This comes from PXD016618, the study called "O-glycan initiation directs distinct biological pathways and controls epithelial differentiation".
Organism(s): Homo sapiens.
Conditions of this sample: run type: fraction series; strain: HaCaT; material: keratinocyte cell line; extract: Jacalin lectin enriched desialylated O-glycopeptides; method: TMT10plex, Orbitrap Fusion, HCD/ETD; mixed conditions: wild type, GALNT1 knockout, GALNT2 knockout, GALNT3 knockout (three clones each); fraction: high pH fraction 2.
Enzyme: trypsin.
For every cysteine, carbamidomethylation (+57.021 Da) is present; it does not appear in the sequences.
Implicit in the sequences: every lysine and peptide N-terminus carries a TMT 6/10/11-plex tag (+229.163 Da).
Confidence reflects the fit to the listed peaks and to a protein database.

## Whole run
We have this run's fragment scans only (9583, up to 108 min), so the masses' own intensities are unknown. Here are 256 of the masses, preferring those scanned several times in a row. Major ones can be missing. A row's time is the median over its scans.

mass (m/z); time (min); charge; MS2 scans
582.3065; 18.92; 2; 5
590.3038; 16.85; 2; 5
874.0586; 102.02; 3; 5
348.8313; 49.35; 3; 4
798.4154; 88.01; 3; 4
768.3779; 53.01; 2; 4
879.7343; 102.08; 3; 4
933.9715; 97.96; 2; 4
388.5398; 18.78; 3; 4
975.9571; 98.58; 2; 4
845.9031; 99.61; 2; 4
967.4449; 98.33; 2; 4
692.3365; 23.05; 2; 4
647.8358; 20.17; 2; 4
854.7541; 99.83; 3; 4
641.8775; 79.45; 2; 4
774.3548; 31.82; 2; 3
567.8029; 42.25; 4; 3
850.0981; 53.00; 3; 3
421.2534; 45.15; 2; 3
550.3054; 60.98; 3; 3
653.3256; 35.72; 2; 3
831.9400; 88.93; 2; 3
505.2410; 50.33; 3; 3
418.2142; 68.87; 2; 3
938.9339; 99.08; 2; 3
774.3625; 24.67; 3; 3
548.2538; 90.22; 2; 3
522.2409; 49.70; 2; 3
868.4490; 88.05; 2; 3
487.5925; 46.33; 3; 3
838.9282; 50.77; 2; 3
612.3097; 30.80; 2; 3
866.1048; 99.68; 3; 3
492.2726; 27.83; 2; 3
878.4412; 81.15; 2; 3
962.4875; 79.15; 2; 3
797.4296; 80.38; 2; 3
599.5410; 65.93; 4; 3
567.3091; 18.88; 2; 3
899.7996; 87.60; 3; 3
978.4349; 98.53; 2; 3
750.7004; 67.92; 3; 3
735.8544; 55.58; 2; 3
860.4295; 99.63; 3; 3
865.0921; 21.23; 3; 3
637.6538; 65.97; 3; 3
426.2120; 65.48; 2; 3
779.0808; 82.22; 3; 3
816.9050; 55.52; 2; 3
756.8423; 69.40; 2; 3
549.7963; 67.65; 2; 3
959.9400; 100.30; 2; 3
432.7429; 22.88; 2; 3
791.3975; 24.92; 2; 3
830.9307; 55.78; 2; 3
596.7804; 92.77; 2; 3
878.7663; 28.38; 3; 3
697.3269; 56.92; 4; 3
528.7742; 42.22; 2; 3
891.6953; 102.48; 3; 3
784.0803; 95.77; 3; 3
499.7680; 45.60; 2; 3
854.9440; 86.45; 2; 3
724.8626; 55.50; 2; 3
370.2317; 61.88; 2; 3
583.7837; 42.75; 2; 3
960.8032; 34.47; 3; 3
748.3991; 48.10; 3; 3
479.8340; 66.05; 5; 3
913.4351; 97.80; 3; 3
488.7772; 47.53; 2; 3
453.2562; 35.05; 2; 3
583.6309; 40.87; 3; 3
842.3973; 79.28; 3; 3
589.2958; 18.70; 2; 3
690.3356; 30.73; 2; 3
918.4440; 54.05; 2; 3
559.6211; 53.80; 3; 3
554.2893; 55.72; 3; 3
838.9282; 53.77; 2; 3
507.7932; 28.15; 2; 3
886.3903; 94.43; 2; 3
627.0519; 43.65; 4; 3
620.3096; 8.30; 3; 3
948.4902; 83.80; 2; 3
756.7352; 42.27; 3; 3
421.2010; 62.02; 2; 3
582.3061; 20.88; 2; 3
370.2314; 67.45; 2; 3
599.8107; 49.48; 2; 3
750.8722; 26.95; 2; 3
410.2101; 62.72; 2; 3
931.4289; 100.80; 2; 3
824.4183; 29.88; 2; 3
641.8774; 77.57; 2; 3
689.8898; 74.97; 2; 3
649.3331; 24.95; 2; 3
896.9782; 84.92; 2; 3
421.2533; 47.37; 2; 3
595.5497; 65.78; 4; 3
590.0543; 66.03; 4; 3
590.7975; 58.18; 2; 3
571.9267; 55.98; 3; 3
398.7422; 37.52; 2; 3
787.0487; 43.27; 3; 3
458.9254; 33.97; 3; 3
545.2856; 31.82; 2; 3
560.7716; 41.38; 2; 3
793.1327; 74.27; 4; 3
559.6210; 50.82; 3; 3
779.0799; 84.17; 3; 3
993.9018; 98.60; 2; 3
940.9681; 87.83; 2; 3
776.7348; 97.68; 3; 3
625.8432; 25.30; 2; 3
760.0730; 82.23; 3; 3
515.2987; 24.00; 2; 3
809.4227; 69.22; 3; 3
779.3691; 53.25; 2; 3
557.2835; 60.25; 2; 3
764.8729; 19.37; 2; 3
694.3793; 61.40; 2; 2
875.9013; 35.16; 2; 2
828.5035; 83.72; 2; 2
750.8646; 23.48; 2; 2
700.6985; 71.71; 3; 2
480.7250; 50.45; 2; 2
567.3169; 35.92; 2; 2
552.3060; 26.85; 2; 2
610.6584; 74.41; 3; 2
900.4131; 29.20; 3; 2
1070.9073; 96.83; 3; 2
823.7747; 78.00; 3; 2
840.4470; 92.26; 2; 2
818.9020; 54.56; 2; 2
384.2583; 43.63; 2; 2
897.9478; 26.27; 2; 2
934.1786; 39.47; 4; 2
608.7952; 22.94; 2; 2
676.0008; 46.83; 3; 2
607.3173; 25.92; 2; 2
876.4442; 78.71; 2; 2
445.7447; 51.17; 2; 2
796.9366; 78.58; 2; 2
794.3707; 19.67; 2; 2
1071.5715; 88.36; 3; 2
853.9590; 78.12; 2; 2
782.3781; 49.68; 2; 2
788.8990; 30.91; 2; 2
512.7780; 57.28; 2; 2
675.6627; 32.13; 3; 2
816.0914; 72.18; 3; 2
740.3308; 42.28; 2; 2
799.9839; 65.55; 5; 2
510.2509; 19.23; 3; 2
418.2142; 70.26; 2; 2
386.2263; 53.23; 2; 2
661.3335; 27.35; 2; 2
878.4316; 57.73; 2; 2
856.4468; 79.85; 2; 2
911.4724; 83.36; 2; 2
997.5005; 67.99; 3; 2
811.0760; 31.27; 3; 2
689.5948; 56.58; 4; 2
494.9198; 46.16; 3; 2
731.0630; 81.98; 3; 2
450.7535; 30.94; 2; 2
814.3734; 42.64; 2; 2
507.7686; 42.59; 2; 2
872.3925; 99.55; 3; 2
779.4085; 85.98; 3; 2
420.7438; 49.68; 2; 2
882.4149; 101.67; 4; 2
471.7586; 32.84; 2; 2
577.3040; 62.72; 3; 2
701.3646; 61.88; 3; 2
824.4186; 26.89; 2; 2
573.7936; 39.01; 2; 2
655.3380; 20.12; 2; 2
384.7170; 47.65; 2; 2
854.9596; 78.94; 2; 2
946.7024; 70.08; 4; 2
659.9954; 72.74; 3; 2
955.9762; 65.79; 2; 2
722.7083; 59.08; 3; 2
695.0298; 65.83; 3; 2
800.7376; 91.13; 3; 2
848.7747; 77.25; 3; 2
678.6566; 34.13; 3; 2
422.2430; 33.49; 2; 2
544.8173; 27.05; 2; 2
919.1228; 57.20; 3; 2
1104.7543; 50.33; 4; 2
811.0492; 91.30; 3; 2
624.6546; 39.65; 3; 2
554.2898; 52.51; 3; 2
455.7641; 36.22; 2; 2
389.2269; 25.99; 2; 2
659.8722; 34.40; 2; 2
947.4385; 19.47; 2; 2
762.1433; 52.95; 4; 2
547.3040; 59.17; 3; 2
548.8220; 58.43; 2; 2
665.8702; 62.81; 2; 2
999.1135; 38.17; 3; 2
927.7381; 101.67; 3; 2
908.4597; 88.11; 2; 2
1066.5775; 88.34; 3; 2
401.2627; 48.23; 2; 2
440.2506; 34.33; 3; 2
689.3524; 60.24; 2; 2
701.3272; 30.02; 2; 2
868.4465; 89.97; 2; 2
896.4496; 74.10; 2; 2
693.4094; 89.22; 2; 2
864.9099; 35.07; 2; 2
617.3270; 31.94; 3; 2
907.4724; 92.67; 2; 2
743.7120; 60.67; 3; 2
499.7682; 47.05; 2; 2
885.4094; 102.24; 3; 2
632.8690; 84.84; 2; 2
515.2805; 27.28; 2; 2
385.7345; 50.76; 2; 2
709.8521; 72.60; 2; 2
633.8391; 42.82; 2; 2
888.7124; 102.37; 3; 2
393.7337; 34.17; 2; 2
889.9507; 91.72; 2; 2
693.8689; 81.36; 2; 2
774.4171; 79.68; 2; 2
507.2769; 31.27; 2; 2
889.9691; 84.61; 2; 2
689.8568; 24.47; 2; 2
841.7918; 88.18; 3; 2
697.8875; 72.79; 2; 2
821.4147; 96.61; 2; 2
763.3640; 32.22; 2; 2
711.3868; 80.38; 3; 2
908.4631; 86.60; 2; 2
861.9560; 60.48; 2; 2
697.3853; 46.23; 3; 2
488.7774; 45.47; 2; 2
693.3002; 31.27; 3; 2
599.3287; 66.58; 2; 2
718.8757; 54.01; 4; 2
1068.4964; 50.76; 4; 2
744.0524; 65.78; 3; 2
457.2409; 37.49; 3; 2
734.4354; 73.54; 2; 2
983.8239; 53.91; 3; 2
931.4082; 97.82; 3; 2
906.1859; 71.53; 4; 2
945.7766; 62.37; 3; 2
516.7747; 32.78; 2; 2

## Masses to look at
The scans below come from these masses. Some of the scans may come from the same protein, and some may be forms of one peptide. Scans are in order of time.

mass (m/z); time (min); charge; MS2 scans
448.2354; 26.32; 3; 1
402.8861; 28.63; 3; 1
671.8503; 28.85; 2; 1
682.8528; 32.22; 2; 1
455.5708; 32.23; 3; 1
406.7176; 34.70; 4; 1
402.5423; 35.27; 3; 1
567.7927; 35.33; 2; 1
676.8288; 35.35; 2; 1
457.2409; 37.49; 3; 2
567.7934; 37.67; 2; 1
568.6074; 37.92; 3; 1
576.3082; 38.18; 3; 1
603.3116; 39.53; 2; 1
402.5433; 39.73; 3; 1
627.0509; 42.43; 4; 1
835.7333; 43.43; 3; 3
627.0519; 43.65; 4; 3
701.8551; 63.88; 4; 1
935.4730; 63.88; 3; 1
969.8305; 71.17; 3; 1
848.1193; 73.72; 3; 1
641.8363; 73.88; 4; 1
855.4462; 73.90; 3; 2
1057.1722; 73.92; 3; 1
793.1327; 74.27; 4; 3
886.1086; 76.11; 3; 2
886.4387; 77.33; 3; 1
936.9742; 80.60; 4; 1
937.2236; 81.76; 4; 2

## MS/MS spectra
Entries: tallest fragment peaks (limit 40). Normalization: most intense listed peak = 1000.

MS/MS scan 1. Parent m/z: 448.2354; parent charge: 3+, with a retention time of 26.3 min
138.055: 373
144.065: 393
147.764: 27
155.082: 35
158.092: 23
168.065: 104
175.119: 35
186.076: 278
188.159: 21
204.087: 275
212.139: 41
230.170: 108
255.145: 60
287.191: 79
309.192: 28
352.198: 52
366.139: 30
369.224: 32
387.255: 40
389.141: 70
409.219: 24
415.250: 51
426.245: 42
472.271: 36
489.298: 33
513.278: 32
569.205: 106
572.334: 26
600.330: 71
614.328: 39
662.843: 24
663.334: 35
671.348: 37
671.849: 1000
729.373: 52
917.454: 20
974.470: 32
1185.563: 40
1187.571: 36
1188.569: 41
Top hit: GQGQETSGPPR - 0.99
Source protein: Beta-1,4-galactosyltransferase 7 (B4GALT7, Q9UBV7)
Ion assignments: 671.849 precursor++ | 230.170 intact tag | 287.191 b1+ | 600.330 b4+ | 255.145 y2-NH3+ | 729.373 b5+ | 352.198 y3-NH3+ | 415.250 b2+ | 426.245 y4+ | 387.255 a2+ | 614.328 y6+ | 472.271 b3+ | 175.119 y1+ | 513.278 y5+ | 369.224 y3+ | 974.470 b8+ | 572.334 a4+ | 409.219 y4-NH3+ | 158.092 y1-NH3+ | 917.454 b7+

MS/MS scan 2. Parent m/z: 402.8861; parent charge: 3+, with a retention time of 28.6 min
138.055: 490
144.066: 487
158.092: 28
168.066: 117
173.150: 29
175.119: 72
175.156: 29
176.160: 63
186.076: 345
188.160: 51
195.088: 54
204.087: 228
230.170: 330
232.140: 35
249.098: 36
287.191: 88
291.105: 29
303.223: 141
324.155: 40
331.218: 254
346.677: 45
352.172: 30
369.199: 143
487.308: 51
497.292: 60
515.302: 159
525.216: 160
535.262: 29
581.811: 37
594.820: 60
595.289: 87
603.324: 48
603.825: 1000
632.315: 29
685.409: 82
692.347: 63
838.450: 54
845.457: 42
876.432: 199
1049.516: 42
Top hit: TPSPPEHGR - 0.99
Source protein: Nectin-1 (NECTIN1, Q15223)
Ion assignments: 603.825 precursor++ | 230.170 intact tag | 331.218 b1+ | 876.432 y8+ | 515.302 b3+ | 369.199 y3+ | 303.223 a1+ | 595.289 y5+ | 175.119 y1+ | 692.347 y6+ | 497.292 b3-H2O+ | 838.450 b6+ | 487.308 a3+ | 346.677 y6++ | 324.155 int. PPE | 232.140 y2+ | 352.172 y3-NH3+ | 158.092 y1-NH3+

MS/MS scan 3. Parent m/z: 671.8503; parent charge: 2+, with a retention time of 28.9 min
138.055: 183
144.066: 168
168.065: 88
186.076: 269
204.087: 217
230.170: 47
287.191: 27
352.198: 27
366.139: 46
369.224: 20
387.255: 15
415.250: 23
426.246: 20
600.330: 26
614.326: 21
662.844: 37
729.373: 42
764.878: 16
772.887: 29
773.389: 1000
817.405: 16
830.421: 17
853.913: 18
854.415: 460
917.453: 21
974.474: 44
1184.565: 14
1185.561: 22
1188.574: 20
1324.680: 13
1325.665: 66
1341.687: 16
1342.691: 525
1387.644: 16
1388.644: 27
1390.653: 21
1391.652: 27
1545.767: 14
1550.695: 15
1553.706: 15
The same neutral mass as scan 1, at another charge, but 3 min later. The peaks in common include that scan's b2+, b4+, b5+, b7+, b8+, y3+, y4+ and y6+.
Top hit: GQGQETSGPPR - 0.99
Source protein: Beta-1,4-galactosyltransferase 7 (B4GALT7, Q9UBV7)
Ion assignments: 1342.691 precursor+ | 230.170 intact tag | 974.474 b8+ | 729.373 b5+ | 662.844 precursor-H2O++ | 352.198 y3-NH3+ | 287.191 b1+ | 600.330 b4+ | 415.250 b2+ | 614.326 y6+ | 917.453 b7+ | 426.246 y4+ | 369.224 y3+ | 830.421 b6+ | 387.255 a2+

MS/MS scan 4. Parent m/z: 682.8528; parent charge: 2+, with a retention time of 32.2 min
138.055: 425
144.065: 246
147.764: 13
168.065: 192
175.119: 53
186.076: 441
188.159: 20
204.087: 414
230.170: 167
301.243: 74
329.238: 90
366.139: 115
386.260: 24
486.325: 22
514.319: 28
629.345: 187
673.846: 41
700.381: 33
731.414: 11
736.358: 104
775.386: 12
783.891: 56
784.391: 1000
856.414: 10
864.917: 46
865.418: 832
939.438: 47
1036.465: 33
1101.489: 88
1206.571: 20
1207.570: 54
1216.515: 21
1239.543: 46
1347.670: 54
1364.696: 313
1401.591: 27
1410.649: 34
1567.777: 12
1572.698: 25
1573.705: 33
Top hit: VGQDASSAGSTR - 0.90
Source protein: Ephrin-B2 (EFNB2, P52799)
Ion assignments: 1364.696 precursor+ | 629.345 b4+ | 230.170 intact tag | 736.358 y8+ | 329.238 b1+ | 301.243 a1+ | 175.119 y1+ | 673.846 precursor-H2O++ | 1036.465 y11+ | 700.381 b5+ | 514.319 b3+ | 386.260 b2+ | 486.325 a3+

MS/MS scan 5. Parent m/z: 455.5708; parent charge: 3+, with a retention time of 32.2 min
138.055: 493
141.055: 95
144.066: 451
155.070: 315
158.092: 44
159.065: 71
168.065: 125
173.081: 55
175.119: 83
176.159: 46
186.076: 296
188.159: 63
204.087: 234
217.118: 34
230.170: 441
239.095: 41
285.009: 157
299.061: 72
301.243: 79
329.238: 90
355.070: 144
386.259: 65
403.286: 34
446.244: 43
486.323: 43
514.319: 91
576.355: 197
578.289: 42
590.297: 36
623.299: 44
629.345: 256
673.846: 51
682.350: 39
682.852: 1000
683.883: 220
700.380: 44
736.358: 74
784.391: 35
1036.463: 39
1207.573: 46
Same neutral mass as scan 4, at another charge and at about the same time. Recurring here: that scan's b1+, b2+, b3+, b4+, b5+, y1+, y8+ and y11+.
Top hit: VGQDASSAGSTR - 0.99
Source protein: Ephrin-B2 (EFNB2, P52799)
Ion assignments: 682.852 precursor++ | 230.170 intact tag | 629.345 b4+ | 514.319 b3+ | 329.238 b1+ | 175.119 y1+ | 301.243 a1+ | 736.358 y8+ | 386.259 b2+ | 700.380 b5+ | 158.092 y1-NH3+ | 486.323 a3+ | 578.289 y6+ | 1036.463 y11+

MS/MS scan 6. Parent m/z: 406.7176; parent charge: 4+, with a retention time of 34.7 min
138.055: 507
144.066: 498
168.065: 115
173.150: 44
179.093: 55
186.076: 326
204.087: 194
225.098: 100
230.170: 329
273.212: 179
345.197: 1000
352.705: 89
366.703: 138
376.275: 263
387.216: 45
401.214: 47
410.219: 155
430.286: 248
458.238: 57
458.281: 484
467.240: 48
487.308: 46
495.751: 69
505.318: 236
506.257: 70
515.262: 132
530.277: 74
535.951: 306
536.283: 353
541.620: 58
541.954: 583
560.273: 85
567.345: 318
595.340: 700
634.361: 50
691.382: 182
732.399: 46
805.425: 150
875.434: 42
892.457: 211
Top hit: DLHHSNGEEK - 0.99
Source protein: Polypeptide N-acetylgalactosaminyltransferase 2 (GALNT2, Q10471)
Ion assignments: 345.197 b1+ | 595.340 b3+ | 541.954 precursor+++ | 458.281 b2+ | 230.170 intact tag | 567.345 a3+ | 376.275 y1+ | 430.286 a2+ | 505.318 y2+ | 892.457 y6+ | 691.382 y4+ | 410.219 b5++ | 805.425 y5+ | 366.703 b4++ | 515.262 y7++ | 225.098 int. HS | 560.273 b8++ | 506.257 y7-H2O++ | 495.751 b7++ | 458.238 b6-H2O++ | 634.361 y3+ | 467.240 b6++ | 401.214 b5-H2O++ | 732.399 b4+ | 487.308 y2-H2O+ | 875.434 y6-NH3+

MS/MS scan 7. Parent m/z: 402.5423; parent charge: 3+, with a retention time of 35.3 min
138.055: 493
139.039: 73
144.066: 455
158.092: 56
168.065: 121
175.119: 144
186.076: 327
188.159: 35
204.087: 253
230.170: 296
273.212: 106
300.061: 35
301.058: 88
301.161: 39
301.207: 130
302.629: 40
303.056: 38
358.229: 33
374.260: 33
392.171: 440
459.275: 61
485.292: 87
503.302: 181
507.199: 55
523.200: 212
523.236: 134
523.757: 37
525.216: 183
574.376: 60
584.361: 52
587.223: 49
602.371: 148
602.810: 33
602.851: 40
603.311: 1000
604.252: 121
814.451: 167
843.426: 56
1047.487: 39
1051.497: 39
Top hit: ATTVPDGCR - 0.99
Source protein: Retinoic acid-induced protein 3 (GPRC5A, Q8NFJ5)
Ion assignments: 603.311 precursor++ | 392.171 y3+ | 230.170 intact tag | 503.302 b3+ | 814.451 b6+ | 602.371 b4+ | 175.119 y1+ | 301.207 b1+ | 604.252 y5+ | 273.212 a1+ | 485.292 b3-H2O+ | 574.376 a4+ | 158.092 y1-NH3+ | 507.199 y4+ | 584.361 b4-H2O+ | 587.223 y5-NH3+ | 302.629 y5++ | 374.260 a2+

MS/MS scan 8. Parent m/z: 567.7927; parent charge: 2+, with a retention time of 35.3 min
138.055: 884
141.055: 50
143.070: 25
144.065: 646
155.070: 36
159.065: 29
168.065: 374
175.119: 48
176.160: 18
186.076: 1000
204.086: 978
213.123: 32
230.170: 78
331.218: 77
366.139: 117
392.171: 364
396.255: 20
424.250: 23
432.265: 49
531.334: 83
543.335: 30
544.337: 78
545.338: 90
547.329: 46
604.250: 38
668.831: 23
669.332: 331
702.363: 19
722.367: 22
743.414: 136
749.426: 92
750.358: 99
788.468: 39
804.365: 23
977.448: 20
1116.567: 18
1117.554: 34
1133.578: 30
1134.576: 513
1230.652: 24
Top hit: TTVPDGCR - 0.45; none of these - 0.55
Source protein: Retinoic acid-induced protein 3 (GPRC5A, Q8NFJ5), if the peptide is right
Ion assignments: 1134.576 precursor+ | 392.171 y3+ | 743.414 b5+ | 531.334 b3+ | 230.170 intact tag | 331.218 b1+ | 432.265 b2+ | 175.119 y1+ | 604.250 y5+ | 804.365 y7+

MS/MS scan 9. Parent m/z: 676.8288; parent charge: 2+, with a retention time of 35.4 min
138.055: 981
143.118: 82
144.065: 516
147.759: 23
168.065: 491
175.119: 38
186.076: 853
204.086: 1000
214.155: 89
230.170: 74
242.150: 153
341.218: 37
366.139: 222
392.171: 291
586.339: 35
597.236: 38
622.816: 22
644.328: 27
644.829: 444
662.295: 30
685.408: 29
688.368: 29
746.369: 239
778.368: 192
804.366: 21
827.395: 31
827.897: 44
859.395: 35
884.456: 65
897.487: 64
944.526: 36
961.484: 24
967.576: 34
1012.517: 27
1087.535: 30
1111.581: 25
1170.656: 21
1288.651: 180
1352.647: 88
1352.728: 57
Top hit: M(ox)ATTVPDGCR - 0.35; none of these - 0.65
Source protein: Retinoic acid-induced protein 3 (GPRC5A, Q8NFJ5), if the peptide is right
Ion assignments: 644.829 precursor-CH4SO++ | 392.171 y3+ | 1352.647 precursor+ | 230.170 intact tag | 897.487 b7-CH4SO+ | 175.119 y1+ | 586.339 b4-CH4SO+ | 685.408 b5-CH4SO+ | 961.484 b7+ | 804.366 y7+

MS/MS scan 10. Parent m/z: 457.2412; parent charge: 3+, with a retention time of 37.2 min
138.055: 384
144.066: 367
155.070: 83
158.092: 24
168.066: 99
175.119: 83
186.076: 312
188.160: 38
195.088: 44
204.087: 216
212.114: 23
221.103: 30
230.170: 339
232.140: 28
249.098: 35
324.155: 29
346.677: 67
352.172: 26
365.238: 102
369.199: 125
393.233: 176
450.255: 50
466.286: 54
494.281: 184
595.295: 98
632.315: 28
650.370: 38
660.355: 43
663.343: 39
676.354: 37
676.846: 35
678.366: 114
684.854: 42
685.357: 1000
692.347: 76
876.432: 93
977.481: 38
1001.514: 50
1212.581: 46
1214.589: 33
Relative to scan 2, the neutral mass is about 163.07 Da heavier. Shared peaks include that scan's y1+, y2+, y3+, y5+, y6+, y6++ and y8+. Moved by the same mass: scan 2's b1+ to 494.281 (b2+ here), b3+ to 678.366 (b4+ here), b6+ to 1001.514 (b7+ here).
Top hit: YTPSPPEHGR - 0.99
Source protein: Nectin-1 (NECTIN1, Q15223)
Ion assignments: 685.357 precursor++ | 230.170 intact tag | 494.281 b2+ | 393.233 b1+ | 369.199 y3+ | 678.366 b4+ | 365.238 a1+ | 595.295 y5+ | 876.432 y8+ | 175.119 y1+ | 692.347 y6+ | 346.677 y6++ | 466.286 a2+ | 1001.514 b7+ | 660.355 b4-H2O+ | 977.481 y9+ | 650.370 a4+ | 324.155 int. PPE | 232.140 y2+ | 352.172 y3-NH3+ | 158.092 y1-NH3+

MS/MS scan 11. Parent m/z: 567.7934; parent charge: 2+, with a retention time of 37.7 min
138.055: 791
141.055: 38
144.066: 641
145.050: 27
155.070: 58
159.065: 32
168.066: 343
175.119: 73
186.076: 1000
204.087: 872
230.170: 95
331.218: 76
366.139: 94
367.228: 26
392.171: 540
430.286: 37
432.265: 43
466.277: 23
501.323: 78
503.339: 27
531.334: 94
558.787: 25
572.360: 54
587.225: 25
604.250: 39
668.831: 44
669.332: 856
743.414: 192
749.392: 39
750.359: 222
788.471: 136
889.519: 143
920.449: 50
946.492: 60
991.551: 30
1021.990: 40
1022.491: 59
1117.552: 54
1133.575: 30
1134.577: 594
Compared with scan 7, this peptide measures about 71.03 Da lighter. The peaks in common include scan 7's y1+, y3+ and y5+. Moved by the same mass: that scan's b3+ to 432.265 (b2+ here), b4+ to 531.334 (b3+ here), b6+ to 743.414 (b5+ here).
Top hit: TTVPDGCR - 0.65; none of these - 0.35
Source protein: Retinoic acid-induced protein 3 (GPRC5A, Q8NFJ5), if the peptide is right
Ion assignments: 1134.577 precursor+ | 392.171 y3+ | 743.414 b5+ | 230.170 intact tag | 531.334 b3+ | 331.218 b1+ | 175.119 y1+ | 432.265 b2+ | 604.250 y5+ | 503.339 a3+ | 587.225 y5-NH3+ | 558.787 precursor-H2O++

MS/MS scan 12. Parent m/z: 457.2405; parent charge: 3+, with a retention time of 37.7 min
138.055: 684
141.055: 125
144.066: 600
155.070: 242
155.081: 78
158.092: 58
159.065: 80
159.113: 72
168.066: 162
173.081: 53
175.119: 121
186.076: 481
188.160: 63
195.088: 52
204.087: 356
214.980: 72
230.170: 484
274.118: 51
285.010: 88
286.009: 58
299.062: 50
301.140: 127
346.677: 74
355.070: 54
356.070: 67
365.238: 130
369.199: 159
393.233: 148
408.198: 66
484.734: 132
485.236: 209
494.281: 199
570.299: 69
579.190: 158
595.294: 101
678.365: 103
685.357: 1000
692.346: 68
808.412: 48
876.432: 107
Same precursor as scan 10 and at about the same time. Shared peaks include that scan's b2+, b4+, y1+, y3+, y5+, y6+, y6++ and y8+.
Top hit: YTPSPPEHGR - 0.99
Source protein: Nectin-1 (NECTIN1, Q15223)
Ion assignments: 685.357 precursor++ | 230.170 intact tag | 494.281 b2+ | 369.199 y3+ | 393.233 b1+ | 365.238 a1+ | 175.119 y1+ | 876.432 y8+ | 678.365 b4+ | 595.294 y5+ | 346.677 y6++ | 692.346 y6+ | 158.092 y1-NH3+

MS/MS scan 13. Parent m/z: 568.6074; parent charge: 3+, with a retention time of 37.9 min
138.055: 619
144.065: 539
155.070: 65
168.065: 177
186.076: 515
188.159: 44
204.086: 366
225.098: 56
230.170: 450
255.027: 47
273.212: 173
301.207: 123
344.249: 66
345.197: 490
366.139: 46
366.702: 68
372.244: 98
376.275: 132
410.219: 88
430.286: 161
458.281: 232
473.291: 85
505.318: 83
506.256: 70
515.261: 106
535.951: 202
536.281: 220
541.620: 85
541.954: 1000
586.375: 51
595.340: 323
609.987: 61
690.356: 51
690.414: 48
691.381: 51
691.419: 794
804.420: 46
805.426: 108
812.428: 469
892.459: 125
Relative to scan 6, this peptide measures about 79.96 Da heavier. The peaks in common include that scan's b1+, b2+, b3+, b4++, y1+, y2+, y4+ and y5+.
Top hit: DLHHS(ph)NGEEK - 0.85; none of these - 0.15
Source protein: Polypeptide N-acetylgalactosaminyltransferase 2 (GALNT2, Q10471)
Ion assignments: 345.197 b1+ | 230.170 intact tag | 595.340 b3+ | 458.281 b2+ | 536.281 precursor-H3PO4+++ isotope | 535.951 precursor-H3PO4+++ | 430.286 a2+ | 376.275 y1+ | 805.426 y5+ | 505.318 y2+ | 506.256 y7-H3PO4++ | 366.702 b4++ | 691.381 y4+

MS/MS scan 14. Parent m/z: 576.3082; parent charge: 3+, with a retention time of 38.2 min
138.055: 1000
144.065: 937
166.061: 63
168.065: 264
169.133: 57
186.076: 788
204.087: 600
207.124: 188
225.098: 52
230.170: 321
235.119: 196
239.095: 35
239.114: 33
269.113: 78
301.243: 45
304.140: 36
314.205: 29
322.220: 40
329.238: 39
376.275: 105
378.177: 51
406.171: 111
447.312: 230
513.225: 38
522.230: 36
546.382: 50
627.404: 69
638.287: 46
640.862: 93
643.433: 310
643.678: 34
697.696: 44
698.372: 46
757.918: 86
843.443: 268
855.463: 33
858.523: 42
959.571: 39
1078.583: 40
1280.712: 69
Top hit: HPS(ph)HTSQPVAK - 0.70; HPSHT(ph)SQPVAK - 0.05; none of these - 0.25
Positional isomers that this scan does not fully resolve.
Source protein: Agrin (AGRN, O00468), if the peptide is right
Ion assignments (top candidate): 230.170 intact tag | 643.433 y4+ | 447.312 y2+ | 376.275 y1+ | 546.382 y3+ | 858.523 y6+ | 322.220 y4++ | 959.571 y7+

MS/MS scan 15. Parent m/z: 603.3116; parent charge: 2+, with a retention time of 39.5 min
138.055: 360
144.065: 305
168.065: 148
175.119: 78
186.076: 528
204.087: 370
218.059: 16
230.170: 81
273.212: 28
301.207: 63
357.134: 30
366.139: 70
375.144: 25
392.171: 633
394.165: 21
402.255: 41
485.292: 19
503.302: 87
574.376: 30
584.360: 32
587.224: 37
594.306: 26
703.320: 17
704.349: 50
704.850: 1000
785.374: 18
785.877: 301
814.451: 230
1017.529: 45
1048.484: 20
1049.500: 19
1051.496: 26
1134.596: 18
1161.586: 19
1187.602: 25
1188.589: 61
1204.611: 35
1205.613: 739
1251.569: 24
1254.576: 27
Same neutral mass as scan 7, at another charge, but 4 min later. Shared peaks include scan 7's b1+, b3+, b6+, y1+ and y3+.
Top hit: ATTVPDGCR - 0.95
Source protein: Retinoic acid-induced protein 3 (GPRC5A, Q8NFJ5)
Ion assignments: 1205.613 precursor+ | 392.171 y3+ | 814.451 b6+ | 503.302 b3+ | 230.170 intact tag | 175.119 y1+ | 301.207 b1+ | 402.255 b2+ | 587.224 y5-NH3+ | 584.360 b4-H2O+ | 273.212 a1+ | 594.306 precursor-H2O++ | 375.144 y3-NH3+ | 485.292 b3-H2O+ | 703.320 y6+

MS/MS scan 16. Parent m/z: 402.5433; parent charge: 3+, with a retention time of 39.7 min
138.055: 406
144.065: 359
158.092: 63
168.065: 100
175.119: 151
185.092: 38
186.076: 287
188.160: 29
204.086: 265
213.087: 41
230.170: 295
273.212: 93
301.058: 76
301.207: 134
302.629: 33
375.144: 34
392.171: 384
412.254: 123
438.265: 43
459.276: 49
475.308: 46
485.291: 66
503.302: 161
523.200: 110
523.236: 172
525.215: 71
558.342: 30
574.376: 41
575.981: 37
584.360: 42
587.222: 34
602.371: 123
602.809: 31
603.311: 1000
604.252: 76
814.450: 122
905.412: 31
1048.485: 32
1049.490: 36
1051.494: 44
Same neutral mass as scan 15, at another charge and at about the same time. Recurring here: that scan's b1+, b3+, b6+, y1+ and y3+.
Top hit: ATTVPDGCR - 0.98
Source protein: Retinoic acid-induced protein 3 (GPRC5A, Q8NFJ5)
Ion assignments: 603.311 precursor++ | 392.171 y3+ | 230.170 intact tag | 503.302 b3+ | 175.119 y1+ | 301.207 b1+ | 602.371 b4+ | 814.450 b6+ | 273.212 a1+ | 604.252 y5+ | 485.291 b3-H2O+ | 158.092 y1-NH3+ | 475.308 a3+ | 584.360 b4-H2O+ | 574.376 a4+ | 375.144 y3-NH3+ | 587.222 y5-NH3+ | 302.629 y5++ | 905.412 y8+

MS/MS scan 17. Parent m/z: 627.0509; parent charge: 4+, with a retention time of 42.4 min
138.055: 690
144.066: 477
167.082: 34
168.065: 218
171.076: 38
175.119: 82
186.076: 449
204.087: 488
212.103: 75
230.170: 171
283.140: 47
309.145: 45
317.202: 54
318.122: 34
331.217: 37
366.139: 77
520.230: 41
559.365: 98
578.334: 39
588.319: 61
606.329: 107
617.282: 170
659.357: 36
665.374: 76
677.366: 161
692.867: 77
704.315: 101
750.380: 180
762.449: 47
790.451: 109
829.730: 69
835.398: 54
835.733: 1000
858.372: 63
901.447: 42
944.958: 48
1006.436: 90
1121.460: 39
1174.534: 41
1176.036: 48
Top hit: STSTALPPREDDSSQSPNACR - 0.99
Source protein: Endoplasmic reticulum-Golgi intermediate compartment protein 2 (ERGIC2, Q96RQ1)
Ion assignments: 835.733 precursor+++ | 750.380 b12++ | 230.170 intact tag | 617.282 y5+ | 677.366 b5+ | 790.451 b6+ | 606.329 b4+ | 704.315 y6+ | 1006.436 y9+ | 175.119 y1+ | 692.867 b11++ | 858.372 y15++ | 588.319 b4-H2O+ | 317.202 b1+ | 944.958 b16++ | 283.140 int. PNA | 309.145 y5++ | 901.447 b15++ | 520.230 y4+ | 1121.460 y10+ | 578.334 a4+ | 659.357 b5-H2O+ | 318.122 y2-NH3+

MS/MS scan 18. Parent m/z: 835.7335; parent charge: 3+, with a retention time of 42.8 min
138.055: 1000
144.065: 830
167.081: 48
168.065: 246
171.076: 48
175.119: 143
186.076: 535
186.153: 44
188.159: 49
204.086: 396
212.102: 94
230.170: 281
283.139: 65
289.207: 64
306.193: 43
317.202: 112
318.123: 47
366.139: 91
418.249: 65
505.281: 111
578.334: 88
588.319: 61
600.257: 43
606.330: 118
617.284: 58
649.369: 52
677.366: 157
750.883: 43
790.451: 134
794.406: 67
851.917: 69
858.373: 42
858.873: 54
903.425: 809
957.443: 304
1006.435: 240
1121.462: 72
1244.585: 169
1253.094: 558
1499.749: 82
The same neutral mass as scan 17, in a different charge state and at about the same time. Shared peaks include that scan's b4+, b5+, b6+, y1+, y5+, y9+, y10+ and y15++.
Top hit: STSTALPPREDDSSQSPNACR - 0.99
Source protein: Endoplasmic reticulum-Golgi intermediate compartment protein 2 (ERGIC2, Q96RQ1)
Ion assignments: 1253.094 precursor++ | 230.170 intact tag | 1006.435 y9+ | 677.366 b5+ | 175.119 y1+ | 790.451 b6+ | 606.330 b4+ | 317.202 b1+ | 505.281 b3+ | 578.334 a4+ | 1499.749 b12+ | 1121.462 y10+ | 283.139 int. PNA | 418.249 b2+ | 289.207 a1+ | 588.319 b4-H2O+ | 617.284 y5+ | 858.873 y15++ isotope | 649.369 a5+ | 318.123 y2-NH3+ | 600.257 y5-NH3+ | 858.373 y15++

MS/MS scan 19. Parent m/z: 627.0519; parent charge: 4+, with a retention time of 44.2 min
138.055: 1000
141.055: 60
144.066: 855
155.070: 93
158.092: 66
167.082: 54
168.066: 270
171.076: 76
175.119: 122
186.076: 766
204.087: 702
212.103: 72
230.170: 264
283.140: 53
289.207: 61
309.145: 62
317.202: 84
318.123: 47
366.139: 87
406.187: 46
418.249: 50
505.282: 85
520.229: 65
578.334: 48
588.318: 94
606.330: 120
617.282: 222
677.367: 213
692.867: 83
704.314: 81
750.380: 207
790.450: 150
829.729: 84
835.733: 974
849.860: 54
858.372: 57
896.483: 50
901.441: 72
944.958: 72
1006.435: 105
The same neutral mass as scan 18, at another charge. Shared peaks include that scan's b3+, b4+, b5+, b6+, y1+, y5+, y9+ and y15++.
Top hit: STSTALPPREDDSSQSPNACR - 0.99
Source protein: Endoplasmic reticulum-Golgi intermediate compartment protein 2 (ERGIC2, Q96RQ1)
Ion assignments: 835.733 precursor+++ | 230.170 intact tag | 617.282 y5+ | 677.367 b5+ | 750.380 b12++ | 790.450 b6+ | 175.119 y1+ | 606.330 b4+ | 1006.435 y9+ | 588.318 b4-H2O+ | 505.282 b3+ | 317.202 b1+ | 692.867 b11++ | 704.314 y6+ | 901.441 b15++ | 944.958 b16++ | 158.092 y1-NH3+ | 520.229 y4+ | 309.145 y5++ | 289.207 a1+ | 858.372 y15++ | 849.860 y15-NH3++ | 283.140 int. PNA | 418.249 b2+ | 578.334 a4+ | 318.123 y2-NH3+ | 406.187 y3+

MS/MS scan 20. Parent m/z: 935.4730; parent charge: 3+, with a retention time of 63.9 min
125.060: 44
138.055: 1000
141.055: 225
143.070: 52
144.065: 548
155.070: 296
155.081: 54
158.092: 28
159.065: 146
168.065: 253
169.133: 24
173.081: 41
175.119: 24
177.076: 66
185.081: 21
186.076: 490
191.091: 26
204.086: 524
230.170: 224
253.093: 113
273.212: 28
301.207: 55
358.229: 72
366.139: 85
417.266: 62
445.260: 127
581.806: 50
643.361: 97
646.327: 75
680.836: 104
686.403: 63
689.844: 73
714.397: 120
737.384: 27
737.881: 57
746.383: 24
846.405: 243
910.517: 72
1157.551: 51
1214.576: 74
Top hit: AGSPTAPVHDESLVGPVDPSSGQQSR - 0.99
Source protein: Receptor-type tyrosine-protein phosphatase eta (PTPRJ, Q12913)
Ion assignments: 846.405 y8+ | 230.170 intact tag | 445.260 b3+ | 714.397 b6+ | 680.836 b12-H2O++ | 643.361 b5+ | 646.327 b11++ | 1214.576 y12+ | 689.844 b12++ | 358.229 b2+ | 910.517 b8+ | 686.403 a6+ | 417.266 a3+ | 301.207 b1+ | 1157.551 y11+ | 581.806 b10++ | 273.212 a1+ | 158.092 y1-NH3+ | 737.384 b13-H2O++ | 746.383 b13++ | 175.119 y1+

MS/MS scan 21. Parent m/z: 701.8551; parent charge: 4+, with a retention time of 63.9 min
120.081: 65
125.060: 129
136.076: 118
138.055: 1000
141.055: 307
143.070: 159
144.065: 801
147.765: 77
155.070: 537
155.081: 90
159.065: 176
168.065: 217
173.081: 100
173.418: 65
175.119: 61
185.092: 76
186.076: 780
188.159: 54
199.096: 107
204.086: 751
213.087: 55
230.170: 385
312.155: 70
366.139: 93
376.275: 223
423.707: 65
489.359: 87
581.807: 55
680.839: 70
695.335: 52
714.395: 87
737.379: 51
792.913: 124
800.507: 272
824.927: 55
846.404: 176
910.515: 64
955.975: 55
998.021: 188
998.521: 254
Same neutral mass as scan 20, in a different charge state and at about the same time. Shared peaks include scan 20's b6+, b8+, b10++, y1+ and y8+.
Top hit: AGSPTAPVHDESLVGPVDPSSGQQSR - 0.60; none of these - 0.40
Source protein: Receptor-type tyrosine-protein phosphatase eta (PTPRJ, Q12913), if the peptide is right
Ion assignments: 230.170 intact tag | 846.404 y8+ | 714.395 b6+ | 680.839 b12-H2O++ | 423.707 y8++ | 910.515 b8+ | 175.119 y1+ | 581.807 b10++ | 737.379 b13-H2O++

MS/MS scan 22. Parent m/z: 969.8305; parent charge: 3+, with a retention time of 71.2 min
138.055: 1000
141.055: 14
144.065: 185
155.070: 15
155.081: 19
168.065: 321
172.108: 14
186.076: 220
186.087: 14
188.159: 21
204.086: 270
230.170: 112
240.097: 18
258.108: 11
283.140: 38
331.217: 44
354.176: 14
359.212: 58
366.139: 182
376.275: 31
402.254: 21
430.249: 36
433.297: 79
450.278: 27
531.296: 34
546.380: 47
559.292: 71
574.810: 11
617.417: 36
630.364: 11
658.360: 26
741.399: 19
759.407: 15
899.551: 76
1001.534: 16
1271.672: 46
Top hit: EAEVT(O-HexNAc1Hex1)LEAGGAEQEPGQALGK - 0.90
Source protein: Cadherin-3 (CDH3, P22223)
Ion assignments: 138.055 HexNAc fragment | 168.065 HexNAc-2H2O | 204.086 HexNAc | 186.076 HexNAc-H2O | 144.065 HexNAc fragment | 366.139 HexHexNAc | 230.170 intact tag | 433.297 y2+ | 899.551 y7+ | 559.292 b3+ | 359.212 b1+ | 546.380 y3+ | 1271.672 Y0++ | 331.217 a1+ | 283.140 int. PGQ | 430.249 b2+ | 617.417 y4+ | 531.296 a3+ | 376.275 y1+ | 450.278 y7++ | 658.360 b4+ | 402.254 a2+ | 741.399 b5-H2O+ | 155.081 int. PG | 240.097 int. EQ-H2O | 1001.534 b7+ | 759.407 b5+ | 354.176 int. PGQA | 186.087 int. GQ | 630.364 a4+ | 258.108 int. EQ

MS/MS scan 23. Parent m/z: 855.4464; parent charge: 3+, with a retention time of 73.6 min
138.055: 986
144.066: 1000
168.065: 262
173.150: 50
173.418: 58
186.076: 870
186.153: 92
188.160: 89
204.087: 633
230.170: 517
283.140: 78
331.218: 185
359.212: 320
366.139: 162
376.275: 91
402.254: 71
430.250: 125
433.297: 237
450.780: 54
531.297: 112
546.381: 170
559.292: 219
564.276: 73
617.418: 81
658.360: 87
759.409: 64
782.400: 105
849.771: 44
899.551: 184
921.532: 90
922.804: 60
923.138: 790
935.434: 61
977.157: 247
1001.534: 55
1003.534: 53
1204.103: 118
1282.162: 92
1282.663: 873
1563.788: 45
Top hit: EAEVTLEAGGAEQEPGQALGK with a sodium ion in place of a proton (+21.982 Da); the site is not settled - 0.90
Source protein: Cadherin-3 (CDH3, P22223)
Ion assignments: 1282.663 precursor++ | 230.170 intact tag | 359.212 b1+ | 433.297 y2+ | 559.292 b3+ | 331.218 a1+ | 899.551 y7+ | 546.381 y3+ | 430.250 b2+ | 531.297 a3+ | 782.400 y14++ | 376.275 y1+ | 658.360 b4+ | 617.418 y4+ | 283.140 int. PGQ | 402.254 a2+ | 759.409 b5+ | 1001.534 b7+ | 1563.788 y14+ | 849.771 precursor-NH3+++

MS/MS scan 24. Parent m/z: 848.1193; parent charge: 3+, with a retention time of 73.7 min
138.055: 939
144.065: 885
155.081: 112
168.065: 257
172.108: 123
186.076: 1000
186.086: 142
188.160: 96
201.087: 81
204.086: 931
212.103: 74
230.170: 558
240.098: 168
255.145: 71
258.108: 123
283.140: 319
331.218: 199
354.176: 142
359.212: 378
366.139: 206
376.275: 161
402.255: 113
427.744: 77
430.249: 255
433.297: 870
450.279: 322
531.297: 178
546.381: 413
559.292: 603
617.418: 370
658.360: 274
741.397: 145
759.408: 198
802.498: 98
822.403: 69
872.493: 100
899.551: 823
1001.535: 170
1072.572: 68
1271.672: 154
Relative to scan 23, the neutral mass is about 21.98 Da lighter. Recurring here: that scan's b4+, b5+, b7+, y1+, y2+, y3+, y4+ and y7+.
Top hit: EAEVTLEAGGAEQEPGQALGK - 0.99
Source protein: Cadherin-3 (CDH3, P22223)
Ion assignments: 433.297 y2+ | 899.551 y7+ | 559.292 b3+ | 230.170 intact tag | 546.381 y3+ | 359.212 b1+ | 617.418 y4+ | 450.279 y7++ | 283.140 int. PGQ | 658.360 b4+ | 430.249 b2+ | 331.218 a1+ | 759.408 b5+ | 531.297 a3+ | 1001.535 b7+ | 240.098 int. EQ-H2O | 376.275 y1+ | 1271.672 precursor++ | 741.397 b5-H2O+ | 354.176 int. PGQA | 186.086 int. GQ | 258.108 int. EQ | 402.255 a2+ | 155.081 int. PG | 872.493 b6+ | 802.498 y6+ | 201.087 int. AE | 1072.572 b8+

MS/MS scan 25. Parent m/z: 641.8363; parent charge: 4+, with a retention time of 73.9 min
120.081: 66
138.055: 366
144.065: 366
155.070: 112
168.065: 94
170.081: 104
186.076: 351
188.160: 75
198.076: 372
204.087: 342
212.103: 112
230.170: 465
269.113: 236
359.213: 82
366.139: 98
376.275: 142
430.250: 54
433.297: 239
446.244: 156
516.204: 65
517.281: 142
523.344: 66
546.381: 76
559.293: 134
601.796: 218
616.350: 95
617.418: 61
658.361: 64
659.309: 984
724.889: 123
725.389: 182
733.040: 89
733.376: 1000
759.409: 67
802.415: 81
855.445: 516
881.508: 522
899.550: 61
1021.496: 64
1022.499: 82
Top hit: EAEVTLEAGGAEQEPGQALGK + a sodium ion in place of a proton (+21.982 Da) (site open) - 0.40; none of these - 0.60
Source protein: Cadherin-3 (CDH3, P22223), if the peptide is right
Ion assignments: 855.445 precursor+++ | 230.170 intact tag | 433.297 y2+ | 517.281 y8-NH3++ | 376.275 y1+ | 559.293 b3+ | 359.213 b1+ | 546.381 y3+ | 759.409 b5+ | 658.361 b4+ | 899.550 y7+ | 617.418 y4+ | 430.250 b2+

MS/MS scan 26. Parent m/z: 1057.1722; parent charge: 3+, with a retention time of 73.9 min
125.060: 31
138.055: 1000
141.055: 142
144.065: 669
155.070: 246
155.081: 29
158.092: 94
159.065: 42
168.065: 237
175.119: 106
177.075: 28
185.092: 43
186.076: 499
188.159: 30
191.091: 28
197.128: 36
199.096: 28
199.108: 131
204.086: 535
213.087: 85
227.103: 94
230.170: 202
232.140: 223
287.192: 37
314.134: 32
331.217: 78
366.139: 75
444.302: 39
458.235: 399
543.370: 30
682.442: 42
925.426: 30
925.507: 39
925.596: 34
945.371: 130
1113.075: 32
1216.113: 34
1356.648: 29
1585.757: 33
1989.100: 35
Top hit: TLVRPSEHALVDNDGLYDPDCDPEGR - 0.90
Source protein: Tumor-associated calcium signal transducer 2 (TACSTD2, P09758)
Ion assignments: 458.235 y4+ | 232.140 y2+ | 230.170 intact tag | 945.371 y8+ | 175.119 y1+ | 158.092 y1-NH3+ | 331.217 b1+ | 682.442 b4-NH3+ | 444.302 b2+ | 1113.075 b18++ | 314.134 int. PSE | 543.370 b3+ | 1356.648 b22++

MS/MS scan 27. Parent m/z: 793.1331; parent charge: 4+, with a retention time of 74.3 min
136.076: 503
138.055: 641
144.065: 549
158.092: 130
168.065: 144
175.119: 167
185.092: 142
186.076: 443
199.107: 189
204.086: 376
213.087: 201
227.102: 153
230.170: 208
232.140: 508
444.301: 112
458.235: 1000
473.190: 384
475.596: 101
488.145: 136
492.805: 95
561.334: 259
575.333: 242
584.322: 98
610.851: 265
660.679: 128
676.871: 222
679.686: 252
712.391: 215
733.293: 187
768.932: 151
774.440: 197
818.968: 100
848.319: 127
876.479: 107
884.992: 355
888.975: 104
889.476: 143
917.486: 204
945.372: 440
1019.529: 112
The same neutral mass as scan 26, in a different charge state and at about the same time. Shared peaks include that scan's b2+, y1+, y2+, y4+ and y8+.
Top hit: TLVRPSEHALVDNDGLYDPDCDPEGR - 0.90
Source protein: Tumor-associated calcium signal transducer 2 (TACSTD2, P09758)
Ion assignments: 458.235 y4+ | 232.140 y2+ | 136.076 immonium Y | 945.372 y8+ | 473.190 y8++ | 610.851 b9++ | 575.333 b8++ | 230.170 intact tag | 917.486 b15++ | 213.087 int. DP | 774.440 b12++ | 199.107 int. PE-CO | 733.293 y6+ | 175.119 y1+ | 227.102 int. PE | 889.476 b14++ isotope | 185.092 int. PS | 488.145 int. DPDC | 158.092 y1-NH3+ | 848.319 y7+ | 444.301 b2+ | 888.975 b14++

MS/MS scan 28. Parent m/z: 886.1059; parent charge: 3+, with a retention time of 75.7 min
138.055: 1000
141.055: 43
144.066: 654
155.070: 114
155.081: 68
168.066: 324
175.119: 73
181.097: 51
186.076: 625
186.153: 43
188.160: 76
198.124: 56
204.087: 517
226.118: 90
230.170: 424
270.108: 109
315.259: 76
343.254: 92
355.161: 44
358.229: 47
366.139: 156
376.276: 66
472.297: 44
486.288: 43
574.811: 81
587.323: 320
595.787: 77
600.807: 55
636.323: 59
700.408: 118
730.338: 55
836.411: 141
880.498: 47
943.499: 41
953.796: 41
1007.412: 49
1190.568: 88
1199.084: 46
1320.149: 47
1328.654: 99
Top hit: LEDLPTVEAPGDPQEPQNNAHR - 0.80; none of these - 0.20
Source protein: Carbonic anhydrase 9 (CA9, Q16790), if the peptide is right
Ion assignments: 230.170 intact tag | 587.323 b3+ | 836.411 y7+ | 700.408 b4+ | 1328.654 precursor++ | 343.254 b1+ | 1190.568 y10+ | 595.787 y10++ | 315.259 a1+ | 175.119 y1+ | 730.338 y13++ | 880.498 b6-H2O+ | 472.297 b2+

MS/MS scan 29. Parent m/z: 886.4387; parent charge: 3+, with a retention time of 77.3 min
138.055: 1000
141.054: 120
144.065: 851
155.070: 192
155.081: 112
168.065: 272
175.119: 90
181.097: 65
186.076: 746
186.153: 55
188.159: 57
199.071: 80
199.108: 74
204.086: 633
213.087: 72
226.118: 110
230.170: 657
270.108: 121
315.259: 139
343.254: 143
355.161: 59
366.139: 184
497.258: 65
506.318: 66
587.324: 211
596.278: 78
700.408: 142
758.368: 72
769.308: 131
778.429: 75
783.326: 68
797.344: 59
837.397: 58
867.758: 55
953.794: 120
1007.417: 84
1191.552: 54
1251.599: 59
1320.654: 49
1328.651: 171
Top hit: LEDLPTVEAPGDPQEPQN(deam)NAHR - 0.70; LEDLPTVEAPGDPQEPQ(deam)NNAHR - 0.10; none of these - 0.20
Positional isomers that this scan does not fully resolve.
Source protein: Carbonic anhydrase 9 (CA9, Q16790), if the peptide is right
Ion assignments (top candidate): 230.170 intact tag | 587.324 b3+ | 343.254 b1+ | 700.408 b4+ | 315.259 a1+ | 175.119 y1+ | 596.278 y10++ | 497.258 y4+ | 837.397 y7+ | 1191.552 y10+

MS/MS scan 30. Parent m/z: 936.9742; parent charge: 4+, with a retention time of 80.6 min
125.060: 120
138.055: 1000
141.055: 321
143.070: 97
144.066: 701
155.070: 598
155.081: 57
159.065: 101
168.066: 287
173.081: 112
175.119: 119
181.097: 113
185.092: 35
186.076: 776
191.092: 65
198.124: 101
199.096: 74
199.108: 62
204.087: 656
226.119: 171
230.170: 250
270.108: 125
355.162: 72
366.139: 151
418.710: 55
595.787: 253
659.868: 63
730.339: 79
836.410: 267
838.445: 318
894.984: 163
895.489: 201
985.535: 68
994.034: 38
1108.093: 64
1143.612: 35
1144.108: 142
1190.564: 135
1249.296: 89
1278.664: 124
Top hit: SEEEGSLKLEDLPTVEAPGDPQEPQNNAHR - 0.90
Source protein: Carbonic anhydrase 9 (CA9, Q16790)
Ion assignments: 838.445 b11++ | 836.410 y7+ | 595.787 y10++ | 230.170 intact tag | 895.489 b12++ isotope | 226.119 int. APG | 894.984 b12++ | 1190.564 y10+ | 270.108 int. PGD | 175.119 y1+ | 730.339 y13++ | 355.162 int. PQE | 1108.093 b16++ | 659.868 b8++ | 418.710 y7++ | 994.034 b14++ | 1143.612 b17++

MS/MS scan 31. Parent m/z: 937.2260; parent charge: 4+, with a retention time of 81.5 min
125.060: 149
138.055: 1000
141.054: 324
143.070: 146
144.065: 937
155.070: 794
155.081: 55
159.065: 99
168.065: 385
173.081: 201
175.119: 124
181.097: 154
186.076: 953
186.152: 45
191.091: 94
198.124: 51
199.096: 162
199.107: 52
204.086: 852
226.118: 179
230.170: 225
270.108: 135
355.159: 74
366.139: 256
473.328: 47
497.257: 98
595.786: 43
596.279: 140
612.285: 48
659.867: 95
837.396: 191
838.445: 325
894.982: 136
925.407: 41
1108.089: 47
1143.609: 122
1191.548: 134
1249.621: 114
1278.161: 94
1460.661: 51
Against scan 30, this peptide measures about 1.01 Da heavier. The peaks in common include scan 30's b8++, b11++, b12++, b16++, b17++ and y1+. Moved by the same mass, divided by the ion's charge: scan 30's y10+ to 1191.548, y10++ to 596.279.
Top hit: SEEEGSLKLEDLPTVEAPGDPQEPQN(deam)NAHR - 0.85; none of these - 0.15
Source protein: Carbonic anhydrase 9 (CA9, Q16790)
Ion assignments: 838.445 b11++ | 230.170 intact tag | 837.396 y7+ | 596.279 y10++ | 894.982 b12++ | 1191.548 y10+ | 175.119 y1+ | 1143.609 b17++ | 497.257 y4+ | 659.867 b8++ | 1278.161 b20++ | 1460.661 y13+ | 612.285 y5+ | 1108.089 b16++

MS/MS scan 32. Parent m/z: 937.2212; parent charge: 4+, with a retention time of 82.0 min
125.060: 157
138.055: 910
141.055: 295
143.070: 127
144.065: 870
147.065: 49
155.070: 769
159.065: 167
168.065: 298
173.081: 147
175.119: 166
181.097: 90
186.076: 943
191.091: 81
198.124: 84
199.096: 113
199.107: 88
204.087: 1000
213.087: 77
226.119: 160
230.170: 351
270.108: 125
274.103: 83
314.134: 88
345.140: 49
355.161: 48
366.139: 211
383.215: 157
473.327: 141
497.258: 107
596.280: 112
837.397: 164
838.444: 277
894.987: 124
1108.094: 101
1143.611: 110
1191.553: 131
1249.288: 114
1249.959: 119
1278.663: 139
The same precursor as scan 31. The peaks in common include scan 31's b12++, b16++, b17++, y1+, y4+, y7+, y10+ and y10++.
Top hit: SEEEGSLKLEDLPTVEAPGDPQEPQN(deam)NAHR - 0.60; SEEEGSLKLEDLPTVEAPGDPQEPQNN(deam)AHR - 0.20; SEEEGSLKLEDLPTVEAPGDPQEPQ(deam)NNAHR - 0.10
Positional isomers that this scan does not fully resolve.
Source protein: Carbonic anhydrase 9 (CA9, Q16790)
Ion assignments (top candidate): 230.170 intact tag | 838.444 b11++ | 175.119 y1+ | 837.397 y7+ | 383.215 y3+ | 1191.553 y10+ | 894.987 b12++ | 1249.288 precursor+++ | 596.280 y10++ | 1143.611 b17++ | 497.258 y4+ | 1108.094 b16++

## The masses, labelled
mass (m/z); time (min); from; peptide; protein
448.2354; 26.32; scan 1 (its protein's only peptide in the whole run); GQGQETSGPPR; B4GALT7 (rests on one peptide)
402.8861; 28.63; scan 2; TPSPPEHGR; NECTIN1
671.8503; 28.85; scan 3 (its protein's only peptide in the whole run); GQGQETSGPPR; B4GALT7 (rests on one peptide)
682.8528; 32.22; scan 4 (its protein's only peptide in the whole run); VGQDASSAGSTR; EFNB2 (rests on one peptide)
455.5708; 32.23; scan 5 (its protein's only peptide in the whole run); VGQDASSAGSTR; EFNB2 (rests on one peptide)
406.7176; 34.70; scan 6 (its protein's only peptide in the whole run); DLHHSNGEEK; GALNT2 (rests on one peptide)
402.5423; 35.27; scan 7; ATTVPDGCR; GPRC5A
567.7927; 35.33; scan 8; TTVPDGCR (only a guess); GPRC5A, if the peptide is right
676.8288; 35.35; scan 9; M(ox)ATTVPDGCR (only a guess); GPRC5A, if the peptide is right
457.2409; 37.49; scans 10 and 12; YTPSPPEHGR; NECTIN1
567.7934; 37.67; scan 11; TTVPDGCR (uncertain); GPRC5A, if the peptide is right
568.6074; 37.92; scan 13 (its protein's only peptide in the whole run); DLHHS(ph)NGEEK; GALNT2 (rests on one peptide)
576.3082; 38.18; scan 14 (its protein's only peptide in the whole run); HPS(ph)HTSQPVAK (uncertain); AGRN, if the peptide is right (rests on one peptide)
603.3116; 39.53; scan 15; ATTVPDGCR; GPRC5A
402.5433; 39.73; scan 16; ATTVPDGCR; GPRC5A
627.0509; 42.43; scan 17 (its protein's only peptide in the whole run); STSTALPPREDDSSQSPNACR; ERGIC2 (rests on one peptide)
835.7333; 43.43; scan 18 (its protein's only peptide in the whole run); STSTALPPREDDSSQSPNACR; ERGIC2 (rests on one peptide)
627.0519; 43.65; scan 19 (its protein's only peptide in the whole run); STSTALPPREDDSSQSPNACR; ERGIC2 (rests on one peptide)
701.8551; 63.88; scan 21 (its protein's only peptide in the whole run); AGSPTAPVHDESLVGPVDPSSGQQSR (uncertain); PTPRJ, if the peptide is right (rests on one peptide)
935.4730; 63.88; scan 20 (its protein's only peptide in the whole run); AGSPTAPVHDESLVGPVDPSSGQQSR; PTPRJ (rests on one peptide)
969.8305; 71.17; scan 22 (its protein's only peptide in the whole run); EAEVT(O-HexNAc1Hex1)LEAGGAEQEPGQALGK; CDH3 (rests on one peptide)
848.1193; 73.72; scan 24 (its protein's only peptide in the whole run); EAEVTLEAGGAEQEPGQALGK; CDH3 (rests on one peptide)
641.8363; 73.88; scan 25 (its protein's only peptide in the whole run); EAEVTLEAGGAEQEPGQALGK with a sodium ion in place of a proton (+21.982 Da); the site is not settled (only a guess); CDH3, if the peptide is right (rests on one peptide)
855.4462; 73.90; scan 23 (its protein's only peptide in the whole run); EAEVTLEAGGAEQEPGQALGK and a sodium ion in place of a proton (+21.982 Da), position not fixed by the fragments; CDH3 (rests on one peptide)
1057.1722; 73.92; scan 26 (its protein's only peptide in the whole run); TLVRPSEHALVDNDGLYDPDCDPEGR; TACSTD2 (rests on one peptide)
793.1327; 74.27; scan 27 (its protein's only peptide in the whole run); TLVRPSEHALVDNDGLYDPDCDPEGR; TACSTD2 (rests on one peptide)
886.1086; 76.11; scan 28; LEDLPTVEAPGDPQEPQNNAHR (uncertain); CA9, if the peptide is right
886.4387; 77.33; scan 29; LEDLPTVEAPGDPQEPQN(deam)NAHR (uncertain); CA9, if the peptide is right
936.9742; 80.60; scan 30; SEEEGSLKLEDLPTVEAPGDPQEPQNNAHR; CA9
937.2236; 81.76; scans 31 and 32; SEEEGSLKLEDLPTVEAPGDPQEPQN(deam)NAHR; CA9

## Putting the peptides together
- Scans 2, 10 and 12: 2 peptides of Nectin-1 (NECTIN1, Q15223). These scans cover residues 338-347 of its 517 residues.